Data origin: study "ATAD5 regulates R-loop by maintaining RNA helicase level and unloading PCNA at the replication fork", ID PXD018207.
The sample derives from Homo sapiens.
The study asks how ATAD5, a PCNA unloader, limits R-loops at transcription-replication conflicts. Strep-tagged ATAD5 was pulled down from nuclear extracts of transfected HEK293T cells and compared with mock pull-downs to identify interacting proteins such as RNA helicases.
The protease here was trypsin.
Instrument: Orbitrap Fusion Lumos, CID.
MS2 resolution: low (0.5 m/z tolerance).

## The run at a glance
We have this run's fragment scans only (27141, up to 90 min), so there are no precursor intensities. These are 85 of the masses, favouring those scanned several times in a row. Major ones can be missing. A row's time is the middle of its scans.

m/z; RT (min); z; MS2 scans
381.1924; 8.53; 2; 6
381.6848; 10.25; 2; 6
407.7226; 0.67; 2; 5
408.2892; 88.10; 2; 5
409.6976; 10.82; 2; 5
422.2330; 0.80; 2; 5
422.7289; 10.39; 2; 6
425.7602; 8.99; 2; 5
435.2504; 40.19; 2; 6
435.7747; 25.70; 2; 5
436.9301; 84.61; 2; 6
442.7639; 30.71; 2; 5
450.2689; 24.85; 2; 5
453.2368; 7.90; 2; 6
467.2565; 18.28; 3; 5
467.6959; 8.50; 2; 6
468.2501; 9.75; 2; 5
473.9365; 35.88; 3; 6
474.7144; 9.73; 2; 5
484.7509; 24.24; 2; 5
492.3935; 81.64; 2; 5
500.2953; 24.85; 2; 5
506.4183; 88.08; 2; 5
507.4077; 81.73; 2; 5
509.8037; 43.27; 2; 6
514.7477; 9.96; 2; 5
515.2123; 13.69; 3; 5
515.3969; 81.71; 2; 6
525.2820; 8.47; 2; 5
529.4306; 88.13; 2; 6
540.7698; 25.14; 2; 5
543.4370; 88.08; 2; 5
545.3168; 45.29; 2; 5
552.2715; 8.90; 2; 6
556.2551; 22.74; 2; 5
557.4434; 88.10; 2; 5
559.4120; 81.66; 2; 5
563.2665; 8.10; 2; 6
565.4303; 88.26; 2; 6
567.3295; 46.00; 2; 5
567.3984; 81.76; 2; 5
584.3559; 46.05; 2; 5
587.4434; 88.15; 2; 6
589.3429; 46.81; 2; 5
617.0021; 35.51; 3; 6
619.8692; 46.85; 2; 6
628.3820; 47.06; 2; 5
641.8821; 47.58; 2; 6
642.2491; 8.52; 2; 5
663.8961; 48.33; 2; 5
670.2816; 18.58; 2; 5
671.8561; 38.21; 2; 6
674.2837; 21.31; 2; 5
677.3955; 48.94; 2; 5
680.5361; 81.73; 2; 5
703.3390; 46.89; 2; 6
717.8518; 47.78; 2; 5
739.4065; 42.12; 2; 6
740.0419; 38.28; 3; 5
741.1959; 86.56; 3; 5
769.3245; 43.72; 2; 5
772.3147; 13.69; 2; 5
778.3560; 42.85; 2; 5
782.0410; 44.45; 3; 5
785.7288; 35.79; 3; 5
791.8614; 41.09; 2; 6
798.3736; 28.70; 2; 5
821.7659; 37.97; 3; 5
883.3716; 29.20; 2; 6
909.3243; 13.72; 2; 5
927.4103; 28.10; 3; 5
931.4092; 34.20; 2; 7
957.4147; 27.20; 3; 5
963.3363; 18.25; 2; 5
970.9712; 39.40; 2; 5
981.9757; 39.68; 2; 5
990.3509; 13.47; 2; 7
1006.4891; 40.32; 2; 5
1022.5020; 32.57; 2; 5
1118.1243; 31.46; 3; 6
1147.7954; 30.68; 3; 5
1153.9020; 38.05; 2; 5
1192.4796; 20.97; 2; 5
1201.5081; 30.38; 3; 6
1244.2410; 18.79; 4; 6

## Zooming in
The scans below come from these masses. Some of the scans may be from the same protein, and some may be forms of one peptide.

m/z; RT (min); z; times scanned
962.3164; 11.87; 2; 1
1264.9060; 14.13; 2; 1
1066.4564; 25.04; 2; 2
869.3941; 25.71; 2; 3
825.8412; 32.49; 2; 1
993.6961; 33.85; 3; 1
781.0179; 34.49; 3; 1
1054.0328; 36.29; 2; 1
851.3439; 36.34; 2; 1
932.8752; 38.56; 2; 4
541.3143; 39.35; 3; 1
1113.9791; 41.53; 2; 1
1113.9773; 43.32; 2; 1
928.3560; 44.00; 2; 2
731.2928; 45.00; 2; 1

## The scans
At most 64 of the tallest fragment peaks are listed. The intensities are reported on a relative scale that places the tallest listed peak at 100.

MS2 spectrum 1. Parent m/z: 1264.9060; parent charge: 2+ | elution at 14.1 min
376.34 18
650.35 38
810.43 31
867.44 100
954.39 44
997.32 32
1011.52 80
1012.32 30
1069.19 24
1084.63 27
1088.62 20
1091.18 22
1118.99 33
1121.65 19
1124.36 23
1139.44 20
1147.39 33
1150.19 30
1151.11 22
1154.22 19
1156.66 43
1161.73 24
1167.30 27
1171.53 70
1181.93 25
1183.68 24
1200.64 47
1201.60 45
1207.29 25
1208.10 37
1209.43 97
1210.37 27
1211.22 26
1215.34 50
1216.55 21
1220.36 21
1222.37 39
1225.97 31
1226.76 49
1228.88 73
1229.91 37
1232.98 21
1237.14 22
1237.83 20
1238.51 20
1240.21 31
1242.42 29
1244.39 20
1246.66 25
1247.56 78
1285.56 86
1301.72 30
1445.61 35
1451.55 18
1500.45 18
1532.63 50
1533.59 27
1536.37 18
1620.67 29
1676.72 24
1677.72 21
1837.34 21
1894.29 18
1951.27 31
Fragment matches: 376.34 (y4), 650.35 (y7), 810.43 (y8), 867.44 (y9), 954.39 (y10), 997.32 (b11), 1011.52 (y11), 1012.32 (y11 iso1), 1084.63 (y23^2 or b12), 1156.66 (y25^2), 1171.53 (y12), 1244.39 (b13), 1285.56 (y14), 1445.61 (y15), 1500.45 (b16-H2O), 1532.63 (y16), 1533.59 (y16 iso1), 1676.72 (y18), 1677.72 (y18 iso1)
Candidate peptides:
#1 GC(cam)GSGC(cam)GGC(cam)GSSC(cam)GGC(cam)GSGC(cam)GGC(cam)GSGR - almost certain

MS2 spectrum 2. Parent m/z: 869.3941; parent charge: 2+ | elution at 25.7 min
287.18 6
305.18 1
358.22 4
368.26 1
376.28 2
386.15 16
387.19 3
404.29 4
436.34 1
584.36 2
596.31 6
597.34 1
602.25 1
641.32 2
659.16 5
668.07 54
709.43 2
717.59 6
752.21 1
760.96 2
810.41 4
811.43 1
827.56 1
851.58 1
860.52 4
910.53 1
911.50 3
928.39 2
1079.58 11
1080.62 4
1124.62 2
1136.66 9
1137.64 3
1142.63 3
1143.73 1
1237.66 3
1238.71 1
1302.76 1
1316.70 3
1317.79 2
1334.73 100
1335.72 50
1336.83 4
Fragment matches: 287.18 (b3-H2O), 305.18 (b3), 386.15 (b4-H2O), 404.29 (b4), 584.36 (b6-H2O), 596.31 (y5), 597.34 (y5 iso1), 641.32 (b7-H2O), 668.07 (y13^2), 709.43 (y6), 717.59 (y14^2), 760.96 (y15^2), 810.41 (y7), 811.43 (y7 iso1), 860.52 (p-H2O^2), 911.50 (y8), 1079.58 (y10), 1080.62 (y10 iso1), 1124.62 (b12-H2O), 1136.66 (y11), 1137.64 (y11 iso1), 1142.63 (b12), 1143.73 (b12 iso1), 1237.66 (y12), 1238.71 (y12 iso1), 1316.70 (y13-H2O), 1317.79 (y13-H2O iso1), 1334.73 (y13), 1335.72 (y13 iso1)
Candidate peptides:
#1 GC(cam)SVPTGPATTIC(cam)SSDK - almost certain

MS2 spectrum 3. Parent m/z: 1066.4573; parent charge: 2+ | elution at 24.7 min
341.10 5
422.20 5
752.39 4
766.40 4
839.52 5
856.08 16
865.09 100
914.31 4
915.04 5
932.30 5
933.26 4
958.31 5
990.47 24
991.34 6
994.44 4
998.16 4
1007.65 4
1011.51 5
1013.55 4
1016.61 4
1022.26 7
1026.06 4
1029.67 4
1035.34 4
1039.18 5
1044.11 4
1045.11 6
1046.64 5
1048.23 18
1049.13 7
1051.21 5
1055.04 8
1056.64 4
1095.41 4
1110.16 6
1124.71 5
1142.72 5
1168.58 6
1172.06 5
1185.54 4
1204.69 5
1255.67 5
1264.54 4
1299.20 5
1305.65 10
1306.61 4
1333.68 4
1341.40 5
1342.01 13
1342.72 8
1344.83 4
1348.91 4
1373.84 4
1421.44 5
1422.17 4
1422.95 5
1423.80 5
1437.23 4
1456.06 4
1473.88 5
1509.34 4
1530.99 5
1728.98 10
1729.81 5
Against scan 2, the neutral mass is about 394.13 Da heavier. Recurring here: scan 2's b12. Shifted by that mass: scan 2's y5 to 990.47 (y8 here), y7 to 1204.69 (y10 here), y8 to 1305.65 (y11 here), y10 to 1473.88 (y13 here), y13 to 1728.98 (y16 here).
Fragment matches: 422.20 (y3), 752.39 (y6), 839.52 (y7), 856.08 (b17^2 or y16-H2O^2), 865.09 (y16^2), 990.47 (y8), 991.34 (y8 iso1), 1011.51 (b11-H2O), 1029.67 (b11), 1124.71 (b12-H2O), 1142.72 (b12), 1204.69 (y10), 1305.65 (y11), 1306.61 (y11 iso1), 1473.88 (y13), 1728.98 (y16), 1729.81 (y16 iso1)
Candidate peptides:
#1 GC(cam)SVPTGPATTIC(triox)SSDKSC(cam)R - highly likely

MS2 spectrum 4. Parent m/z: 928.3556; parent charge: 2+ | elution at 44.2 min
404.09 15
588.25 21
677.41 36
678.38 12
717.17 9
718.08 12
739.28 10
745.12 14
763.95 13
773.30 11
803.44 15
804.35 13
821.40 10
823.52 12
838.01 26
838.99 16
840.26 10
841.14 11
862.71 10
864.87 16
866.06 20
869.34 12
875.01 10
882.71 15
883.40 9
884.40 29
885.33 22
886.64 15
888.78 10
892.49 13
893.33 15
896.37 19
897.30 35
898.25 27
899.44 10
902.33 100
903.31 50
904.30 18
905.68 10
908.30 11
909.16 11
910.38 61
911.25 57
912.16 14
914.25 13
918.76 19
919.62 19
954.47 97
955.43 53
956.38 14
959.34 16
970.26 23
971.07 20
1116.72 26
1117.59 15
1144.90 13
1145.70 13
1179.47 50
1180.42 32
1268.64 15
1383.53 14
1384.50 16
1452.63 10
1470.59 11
Fragment matches: 404.09 (b3), 588.25 (b5), 677.41 (y6), 678.38 (y6 iso1), 739.28 (b6), 838.01 (b15^2), 840.26 (y7), 884.40 (b7-H2O), 897.30 (y8), 902.33 (b7), 903.31 (b7 iso1), 919.62 (p-H2O^2), 954.47 (y9), 955.43 (y9 iso1), 959.34 (b8), 1179.47 (b10), 1180.42 (b10 iso1), 1383.53 (b12), 1452.63 (y13 or b13-H2O), 1470.59 (b13)
Candidate peptides:
#1 SC(cam)RPSC(triox)YGGYGFSGFY - highly likely

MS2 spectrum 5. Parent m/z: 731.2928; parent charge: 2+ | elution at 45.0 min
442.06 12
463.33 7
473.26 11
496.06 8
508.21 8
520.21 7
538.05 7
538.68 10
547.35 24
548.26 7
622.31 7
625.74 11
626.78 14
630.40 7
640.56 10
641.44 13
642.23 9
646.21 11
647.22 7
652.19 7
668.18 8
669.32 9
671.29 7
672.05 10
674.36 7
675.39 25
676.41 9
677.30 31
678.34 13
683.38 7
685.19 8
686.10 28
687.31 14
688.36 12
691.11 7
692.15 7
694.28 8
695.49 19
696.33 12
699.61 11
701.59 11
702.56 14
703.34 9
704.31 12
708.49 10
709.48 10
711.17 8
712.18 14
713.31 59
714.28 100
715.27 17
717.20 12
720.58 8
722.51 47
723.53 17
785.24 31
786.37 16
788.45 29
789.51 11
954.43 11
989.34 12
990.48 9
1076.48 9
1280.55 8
Against scan 4, this peptide measures about 394.13 Da lighter. Recurring here: that scan's y6 and y9. Shifted by that mass: that scan's b7 to 508.21 (b4 here), b10 to 785.24 (b7 here), b12 to 989.34 (b9 here), b13 to 1076.48 (b10 here).
Fragment matches: 473.26 (y4), 508.21 (b4), 622.31 (b6), 677.30 (y6), 678.34 (y6 iso1), 722.51 (p-H2O^2), 785.24 (b7), 786.37 (b7 iso1), 954.43 (y9), 989.34 (b9), 990.48 (b9 iso1), 1076.48 (b10), 1280.55 (b12)
Candidate peptides:
#1 PSC(cam)YGGYGFSGFY - almost certain

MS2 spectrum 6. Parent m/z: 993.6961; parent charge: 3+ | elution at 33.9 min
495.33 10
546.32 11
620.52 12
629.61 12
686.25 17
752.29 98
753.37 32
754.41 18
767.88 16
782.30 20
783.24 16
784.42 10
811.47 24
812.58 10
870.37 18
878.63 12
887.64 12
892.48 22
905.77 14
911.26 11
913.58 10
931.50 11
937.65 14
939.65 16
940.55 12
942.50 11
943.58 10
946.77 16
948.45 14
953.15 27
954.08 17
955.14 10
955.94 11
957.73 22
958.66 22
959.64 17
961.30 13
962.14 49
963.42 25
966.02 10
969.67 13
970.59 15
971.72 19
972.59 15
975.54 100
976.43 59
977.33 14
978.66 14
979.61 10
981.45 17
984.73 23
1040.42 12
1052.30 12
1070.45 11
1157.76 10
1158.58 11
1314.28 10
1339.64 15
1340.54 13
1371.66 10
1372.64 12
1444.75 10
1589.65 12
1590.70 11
Fragment matches: 495.33 (y3), 686.25 (y11^2), 752.29 (y5), 753.37 (y5 iso1), 767.88 (y12^2), 811.47 (y13^2), 911.26 (y15^2), 970.59 (b19^2), 1040.42 (y7), 1158.58 (b11), 1314.28 (y10)
Candidate peptides:
#1 M(ox)TGSC(cam)C(cam)GSTLSSLSYGGGC(cam)C(cam)QPC(cam)C(cam)C(cam)R - highly likely

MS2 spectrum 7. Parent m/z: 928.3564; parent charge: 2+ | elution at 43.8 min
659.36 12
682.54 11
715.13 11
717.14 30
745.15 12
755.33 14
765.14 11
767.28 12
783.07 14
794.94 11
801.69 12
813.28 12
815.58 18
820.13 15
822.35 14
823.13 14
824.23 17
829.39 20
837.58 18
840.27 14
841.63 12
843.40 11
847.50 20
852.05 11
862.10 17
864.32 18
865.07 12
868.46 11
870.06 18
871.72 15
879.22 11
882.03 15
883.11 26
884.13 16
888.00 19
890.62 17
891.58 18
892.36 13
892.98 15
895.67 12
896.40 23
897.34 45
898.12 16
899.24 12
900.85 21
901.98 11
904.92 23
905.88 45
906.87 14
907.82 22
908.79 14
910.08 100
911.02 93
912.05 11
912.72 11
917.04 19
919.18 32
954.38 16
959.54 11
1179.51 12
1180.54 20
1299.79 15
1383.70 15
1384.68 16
Fragment matches: 822.35 (y7-H2O), 840.27 (y7), 897.34 (y8), 919.18 (p-H2O^2), 954.38 (y9), 1179.51 (b10)
Candidate peptides:
#1 SC(triox)RPSC(cam)YGGYGFSGFY - less likely

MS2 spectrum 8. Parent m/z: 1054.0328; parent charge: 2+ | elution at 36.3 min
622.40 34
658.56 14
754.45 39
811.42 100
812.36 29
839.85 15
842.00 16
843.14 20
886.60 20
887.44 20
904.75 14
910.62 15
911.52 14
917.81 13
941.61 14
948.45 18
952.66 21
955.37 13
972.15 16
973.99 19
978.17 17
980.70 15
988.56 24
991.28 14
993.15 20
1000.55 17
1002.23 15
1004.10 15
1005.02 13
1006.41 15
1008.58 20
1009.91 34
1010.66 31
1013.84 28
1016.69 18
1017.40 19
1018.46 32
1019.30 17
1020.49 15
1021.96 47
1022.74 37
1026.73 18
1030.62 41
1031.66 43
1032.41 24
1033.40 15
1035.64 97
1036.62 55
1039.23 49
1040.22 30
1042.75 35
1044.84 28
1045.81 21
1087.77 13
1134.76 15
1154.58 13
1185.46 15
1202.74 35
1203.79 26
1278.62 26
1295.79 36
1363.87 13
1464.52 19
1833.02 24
Fragment matches: 754.45 (y8), 811.42 (y9), 812.36 (y9 iso1), 886.60 (b9-H2O), 910.62 (y10), 1018.46 (y20^2), 1044.84 (p-H2O^2), 1202.74 (y12), 1203.79 (y12 iso1), 1278.62 (b12-NH3), 1295.79 (b12)
Candidate peptides:
#1 AGNLTNAYVYEVGPGPGGITR isolated at M+1 - more likely than not

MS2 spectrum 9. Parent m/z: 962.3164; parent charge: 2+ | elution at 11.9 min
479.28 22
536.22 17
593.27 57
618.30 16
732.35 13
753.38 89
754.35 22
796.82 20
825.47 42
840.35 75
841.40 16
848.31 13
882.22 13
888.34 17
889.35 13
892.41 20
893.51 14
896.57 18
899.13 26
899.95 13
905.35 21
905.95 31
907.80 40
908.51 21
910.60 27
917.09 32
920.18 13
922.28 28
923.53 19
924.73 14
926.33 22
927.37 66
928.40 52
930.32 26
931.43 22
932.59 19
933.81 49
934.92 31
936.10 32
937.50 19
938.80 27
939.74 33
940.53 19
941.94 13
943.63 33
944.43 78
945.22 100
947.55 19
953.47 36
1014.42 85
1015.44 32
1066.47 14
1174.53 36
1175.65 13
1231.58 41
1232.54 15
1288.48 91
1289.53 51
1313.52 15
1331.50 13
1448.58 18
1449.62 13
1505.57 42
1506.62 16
Fragment matches: 479.28 (y4), 536.22 (y5), 593.27 (y6), 618.30 (b7-H2O), 732.35 (b9-H2O), 753.38 (y7), 754.35 (y7 iso1), 796.82 (y16^2), 825.47 (y17^2), 840.35 (y8), 841.40 (y8 iso1), 905.35 (y18^2), 927.37 (y9), 933.81 (y19^2), 953.47 (p-H2O^2), 1014.42 (y10), 1015.44 (y10 iso1), 1174.53 (y11), 1175.65 (y11 iso1), 1231.58 (y12), 1232.54 (y12 iso1), 1288.48 (y13), 1289.53 (y13 iso1), 1313.52 (b14-H2O), 1331.50 (b14), 1448.58 (y14), 1449.62 (y14 iso1), 1505.57 (y15), 1506.62 (y15 iso1)
Candidate peptides:
#1 GGC(cam)GSGC(cam)GGC(cam)SSSC(cam)GGC(cam)GSR - almost certain

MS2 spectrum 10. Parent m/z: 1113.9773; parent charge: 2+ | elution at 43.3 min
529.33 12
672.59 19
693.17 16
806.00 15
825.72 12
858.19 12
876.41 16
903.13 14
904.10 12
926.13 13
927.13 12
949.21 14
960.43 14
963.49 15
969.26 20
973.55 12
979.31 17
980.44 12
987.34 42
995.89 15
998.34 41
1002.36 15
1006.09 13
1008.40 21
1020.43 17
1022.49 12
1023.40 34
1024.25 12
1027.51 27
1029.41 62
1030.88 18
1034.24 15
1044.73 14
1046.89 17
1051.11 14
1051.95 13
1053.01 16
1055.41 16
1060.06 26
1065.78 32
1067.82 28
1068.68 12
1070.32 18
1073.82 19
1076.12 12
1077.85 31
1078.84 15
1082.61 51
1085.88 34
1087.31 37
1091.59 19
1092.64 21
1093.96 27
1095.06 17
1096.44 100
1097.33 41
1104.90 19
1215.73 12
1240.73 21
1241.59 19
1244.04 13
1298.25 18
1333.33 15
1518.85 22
Fragment matches: 529.33 (b6-H2O), 672.59 (y6), 876.41 (y8), 963.49 (y9), 987.34 (b10), 1020.43 (y10), 1044.73 (b11), 1240.73 (y12), 1241.59 (y12 iso1)
Candidate peptides:
#1 (ac)-LGYGGGYGGYGYGSGFGGYGYR - less likely

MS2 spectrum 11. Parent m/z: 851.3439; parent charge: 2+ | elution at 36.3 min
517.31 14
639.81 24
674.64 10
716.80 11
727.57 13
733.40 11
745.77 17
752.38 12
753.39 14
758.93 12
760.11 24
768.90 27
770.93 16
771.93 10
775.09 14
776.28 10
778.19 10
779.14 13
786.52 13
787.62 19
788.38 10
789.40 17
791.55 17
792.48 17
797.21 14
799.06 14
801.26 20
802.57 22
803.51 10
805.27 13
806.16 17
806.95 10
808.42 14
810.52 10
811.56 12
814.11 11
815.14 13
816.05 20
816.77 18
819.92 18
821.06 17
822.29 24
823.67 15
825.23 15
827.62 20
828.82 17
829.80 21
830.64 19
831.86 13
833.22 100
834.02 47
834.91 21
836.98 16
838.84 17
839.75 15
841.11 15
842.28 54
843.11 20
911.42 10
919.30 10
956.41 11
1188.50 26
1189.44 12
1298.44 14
Fragment matches: 842.28 (p-H2O^2), 911.42 (b7), 1188.50 (b10), 1189.44 (b10 iso1), 1298.44 (y12)
Candidate peptides:
#1 SC(cam)RPSC(cam)YGGYGFSGF - about even

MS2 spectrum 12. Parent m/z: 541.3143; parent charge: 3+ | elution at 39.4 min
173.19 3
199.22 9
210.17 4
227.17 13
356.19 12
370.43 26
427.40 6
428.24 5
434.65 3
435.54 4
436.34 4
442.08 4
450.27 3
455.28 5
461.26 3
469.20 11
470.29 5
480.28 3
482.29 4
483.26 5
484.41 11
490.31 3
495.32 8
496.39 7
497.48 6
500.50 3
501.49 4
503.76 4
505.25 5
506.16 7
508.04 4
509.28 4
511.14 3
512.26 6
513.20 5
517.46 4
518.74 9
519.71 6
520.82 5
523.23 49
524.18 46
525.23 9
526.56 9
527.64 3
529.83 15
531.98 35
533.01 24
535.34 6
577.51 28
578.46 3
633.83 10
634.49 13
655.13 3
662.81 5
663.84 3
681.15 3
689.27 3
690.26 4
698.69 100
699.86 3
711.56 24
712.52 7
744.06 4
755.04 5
Fragment matches: 199.22 (a2), 227.17 (b2), 356.19 (b3), 370.43 (y6^2), 469.20 (b4), 484.41 (y8^2), 523.23 (y4-H2O), 577.51 (y10^2), 633.83 (y11^2), 698.69 (y12^2)
Candidate peptides:
#1 LLELADIDPTLRPR - almost certain

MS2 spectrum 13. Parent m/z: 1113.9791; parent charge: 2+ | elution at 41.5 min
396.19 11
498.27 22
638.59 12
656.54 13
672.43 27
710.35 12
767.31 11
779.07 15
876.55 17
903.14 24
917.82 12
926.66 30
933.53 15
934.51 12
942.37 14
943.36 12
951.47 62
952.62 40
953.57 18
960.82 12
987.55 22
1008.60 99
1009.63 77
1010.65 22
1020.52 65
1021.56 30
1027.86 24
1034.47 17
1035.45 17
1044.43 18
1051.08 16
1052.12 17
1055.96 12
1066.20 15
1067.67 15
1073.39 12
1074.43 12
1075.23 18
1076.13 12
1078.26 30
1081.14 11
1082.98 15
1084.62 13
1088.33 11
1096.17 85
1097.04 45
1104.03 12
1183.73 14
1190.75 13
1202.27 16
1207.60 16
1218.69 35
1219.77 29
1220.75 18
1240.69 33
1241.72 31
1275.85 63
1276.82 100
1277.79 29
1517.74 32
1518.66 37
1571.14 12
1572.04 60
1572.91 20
Fragment matches: 672.43 (y6), 710.35 (b7), 767.31 (b8), 876.55 (y8), 926.66 (y19^2), 987.55 (b10), 1020.52 (y10), 1021.56 (y10 iso1), 1044.43 (b11), 1183.73 (y11), 1207.60 (b12), 1240.69 (y12), 1241.72 (y12 iso1), 1517.74 (y15), 1518.66 (y15 iso1)
Candidate peptides:
#1 (ac)-LGYGGGYGGYGYGSGFGGYGYR - about even

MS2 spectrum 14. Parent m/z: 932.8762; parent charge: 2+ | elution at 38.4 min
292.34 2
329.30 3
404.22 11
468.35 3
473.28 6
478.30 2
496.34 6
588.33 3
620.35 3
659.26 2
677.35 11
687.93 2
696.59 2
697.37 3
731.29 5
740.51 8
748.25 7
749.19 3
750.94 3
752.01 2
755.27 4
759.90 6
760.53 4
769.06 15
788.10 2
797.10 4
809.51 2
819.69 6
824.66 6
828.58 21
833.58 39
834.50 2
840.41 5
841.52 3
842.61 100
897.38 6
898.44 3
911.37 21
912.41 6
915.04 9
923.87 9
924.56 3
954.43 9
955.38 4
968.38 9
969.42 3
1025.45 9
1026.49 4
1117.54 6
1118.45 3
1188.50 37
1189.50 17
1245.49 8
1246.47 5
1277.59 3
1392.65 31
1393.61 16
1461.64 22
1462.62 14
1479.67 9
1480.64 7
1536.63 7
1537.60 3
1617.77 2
Relative to scan 4, the neutral mass is about 9.04 Da heavier. Recurring here: scan 4's b3, b5, y6, y7, y8 and y9. Moved by the same mass: scan 4's b6 to 748.25, b7 to 911.37, b8 to 968.38, b10 to 1188.50, b12 to 1392.65.
Fragment matches: 329.30 (y2), 404.22 (b3), 588.33 (b5), 620.35 (y5), 659.26 (y6-H2O), 677.35 (y6), 731.29 (b6-NH3), 740.51 (b13^2), 748.25 (b6), 749.19 (b6 iso1), 769.06 (b14^2), 809.51 (y14^2), 833.58 (b15-H2O^2), 840.41 (y7), 841.52 (y7 iso1), 842.61 (b15^2), 897.38 (y8), 898.44 (y8 iso1), 911.37 (b7), 912.41 (b7 iso1), 923.87 (p-H2O^2), 954.43 (y9), 955.38 (y9 iso1), 968.38 (b8), 969.42 (b8 iso1), 1025.45 (b9), 1026.49 (b9 iso1), 1117.54 (y10), 1118.45 (y10 iso1), 1188.50 (b10), 1189.50 (b10 iso1), 1245.49 (b11), 1246.47 (b11 iso1), 1277.59 (y11), 1392.65 (b12), 1393.61 (b12 iso1), 1461.64 (y13), 1479.67 (b13), 1480.64 (b13 iso1), 1536.63 (b14), 1537.60 (b14 iso1), 1617.77 (y14)
Candidate peptides:
#1 SC(cam)RPSC(cam)YGGYGFSGFY - almost certain

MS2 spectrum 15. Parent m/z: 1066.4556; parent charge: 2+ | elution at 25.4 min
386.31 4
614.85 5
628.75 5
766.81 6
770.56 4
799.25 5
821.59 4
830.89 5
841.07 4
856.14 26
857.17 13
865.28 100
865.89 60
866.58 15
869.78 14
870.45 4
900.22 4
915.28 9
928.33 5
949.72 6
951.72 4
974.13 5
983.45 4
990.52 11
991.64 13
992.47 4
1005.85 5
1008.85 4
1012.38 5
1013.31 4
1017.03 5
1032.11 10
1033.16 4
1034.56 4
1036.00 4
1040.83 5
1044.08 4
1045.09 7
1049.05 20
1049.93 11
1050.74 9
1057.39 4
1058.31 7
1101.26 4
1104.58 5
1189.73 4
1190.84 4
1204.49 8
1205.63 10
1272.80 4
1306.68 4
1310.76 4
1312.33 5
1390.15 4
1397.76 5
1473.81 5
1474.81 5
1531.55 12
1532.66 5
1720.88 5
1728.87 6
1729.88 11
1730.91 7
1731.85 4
Fragment matches: no ion series assigned
Candidate peptides: unknown

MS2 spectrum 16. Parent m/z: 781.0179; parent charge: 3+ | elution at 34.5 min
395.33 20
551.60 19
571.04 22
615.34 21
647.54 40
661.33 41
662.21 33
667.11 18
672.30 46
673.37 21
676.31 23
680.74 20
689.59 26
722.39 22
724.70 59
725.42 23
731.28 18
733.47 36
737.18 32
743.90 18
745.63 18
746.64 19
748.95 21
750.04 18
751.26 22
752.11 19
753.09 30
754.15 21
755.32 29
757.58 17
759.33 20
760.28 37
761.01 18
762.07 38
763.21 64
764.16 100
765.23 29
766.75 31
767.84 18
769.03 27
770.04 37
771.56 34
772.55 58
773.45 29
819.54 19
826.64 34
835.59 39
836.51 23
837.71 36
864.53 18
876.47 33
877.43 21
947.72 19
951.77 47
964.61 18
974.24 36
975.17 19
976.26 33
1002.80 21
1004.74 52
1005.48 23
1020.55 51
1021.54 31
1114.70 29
Fragment matches: 395.33 (y3), 551.60 (b11^2), 615.34 (y5), 661.33 (b7 or b13^2), 672.30 (y6), 673.37 (y6 iso1), 731.28 (y14^2), 733.47 (b15^2), 753.09 (b16-H2O^2), 759.33 (y15^2), 762.07 (b16^2), 819.54 (y7), 835.59 (b17^2), 876.47 (y8), 877.43 (y8 iso1), 974.24 (b20^2), 1002.80 (b21^2), 1020.55 (y10), 1021.54 (y10 iso1)
Candidate peptides:
#1 RLGYGGGYGGYGYGSGFGGYGYR - almost certain

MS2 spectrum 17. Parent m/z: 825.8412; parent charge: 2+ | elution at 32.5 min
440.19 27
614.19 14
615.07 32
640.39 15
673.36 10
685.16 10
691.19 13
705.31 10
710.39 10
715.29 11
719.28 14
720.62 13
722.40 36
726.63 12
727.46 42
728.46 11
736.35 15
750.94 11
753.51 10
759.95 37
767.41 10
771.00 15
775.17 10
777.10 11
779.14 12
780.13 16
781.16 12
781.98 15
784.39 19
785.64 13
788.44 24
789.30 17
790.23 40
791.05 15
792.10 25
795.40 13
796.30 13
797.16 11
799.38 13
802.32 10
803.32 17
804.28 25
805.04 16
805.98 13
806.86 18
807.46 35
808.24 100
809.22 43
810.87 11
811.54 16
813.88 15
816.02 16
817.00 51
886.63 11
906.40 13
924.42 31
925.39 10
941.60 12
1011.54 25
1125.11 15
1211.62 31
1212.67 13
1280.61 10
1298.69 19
Fragment matches: 440.19 (y5), 640.39 (y7), 710.39 (b7), 727.46 (y8), 728.46 (y8 iso1), 817.00 (p-H2O^2), 906.40 (b9-H2O), 924.42 (b9), 925.39 (b9 iso1), 941.60 (y10), 1011.54 (b10), 1211.62 (b12), 1212.67 (b12 iso1), 1280.61 (b13-H2O), 1298.69 (b13)
Candidate peptides:
#1 TGSC(cam)C(cam)GSTLSSLSYGGG - highly likely

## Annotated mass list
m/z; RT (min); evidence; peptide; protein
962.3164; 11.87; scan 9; GGC(cam)GSGC(cam)GGC(cam)SSSC(cam)GGC(cam)GSR; KRTAP5-2 (or a close relative), a contaminant
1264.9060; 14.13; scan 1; GC(cam)GSGC(cam)GGC(cam)GSSC(cam)GGC(cam)GSGC(cam)GGC(cam)GSGR; KRTAP5-2 (or a close relative), a contaminant
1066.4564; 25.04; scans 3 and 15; GC(cam)SVPTGPATTIC(triox)SSDKSC(cam)R; KRTAP3-3 (or a close relative), a contaminant
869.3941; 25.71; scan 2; GC(cam)SVPTGPATTIC(cam)SSDK; KRTAP3-3 (or a close relative), a contaminant
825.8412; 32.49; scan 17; TGSC(cam)C(cam)GSTLSSLSYGGG; KRTAP2-3 (or a close relative), a contaminant
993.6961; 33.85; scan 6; M(ox)TGSC(cam)C(cam)GSTLSSLSYGGGC(cam)C(cam)QPC(cam)C(cam)C(cam)R; KRTAP2-3 (or a close relative), a contaminant
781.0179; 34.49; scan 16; RLGYGGGYGGYGYGSGFGGYGYR; KRTAP19-5 (or a close relative), a contaminant
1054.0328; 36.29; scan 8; AGNLTNAYVYEVGPGPGGITR isolated at M+1 (uncertain); TFB1M, if the peptide is right
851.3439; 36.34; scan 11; SC(cam)RPSC(cam)YGGYGFSGF (only a guess); KRTAP19-5 (or a close relative), a contaminant, if the peptide is right
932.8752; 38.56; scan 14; SC(cam)RPSC(cam)YGGYGFSGFY; KRTAP19-5 (or a close relative), a contaminant
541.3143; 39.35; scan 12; LLELADIDPTLRPR; TFB1M
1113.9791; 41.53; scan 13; (ac)-LGYGGGYGGYGYGSGFGGYGYR (only a guess); KRTAP19-5 (or a close relative), a contaminant, if the peptide is right
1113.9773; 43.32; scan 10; (ac)-LGYGGGYGGYGYGSGFGGYGYR (only a guess); KRTAP19-5 (or a close relative), a contaminant, if the peptide is right
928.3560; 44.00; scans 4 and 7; SC(cam)RPSC(triox)YGGYGFSGFY; KRTAP19-5 (or a close relative), a contaminant
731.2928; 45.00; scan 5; PSC(cam)YGGYGFSGFY; KRTAP19-5 (or a close relative), a contaminant

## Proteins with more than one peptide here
- Scans 1 and 9: 2 peptides of Keratin-associated protein 5-2 (KRTAP5-2, Q701N4), a common contaminant. These scans cover residues 9-55 of its 177 residues.
- Scans 2 and 3: 2 peptides of Keratin-associated protein 3-3 (KRTAP3-3, Q9BYR6), a common contaminant. These scans cover residues 8-27 of its 98 residues.
- Scans 4, 5, 14 and 16: 3 peptides of Keratin-associated protein 19-5 (KRTAP19-5, Q3LI72), a common contaminant. These scans cover residues 34-72 of its 72 residues. Scans 7, 10, 11 and 13 may belong here too.
- Scans 6 and 17: 2 peptides of Keratin-associated protein 2-3 (KRTAP2-3, P0C7H8), a common contaminant. These scans cover residues 1-26 of its 128 residues.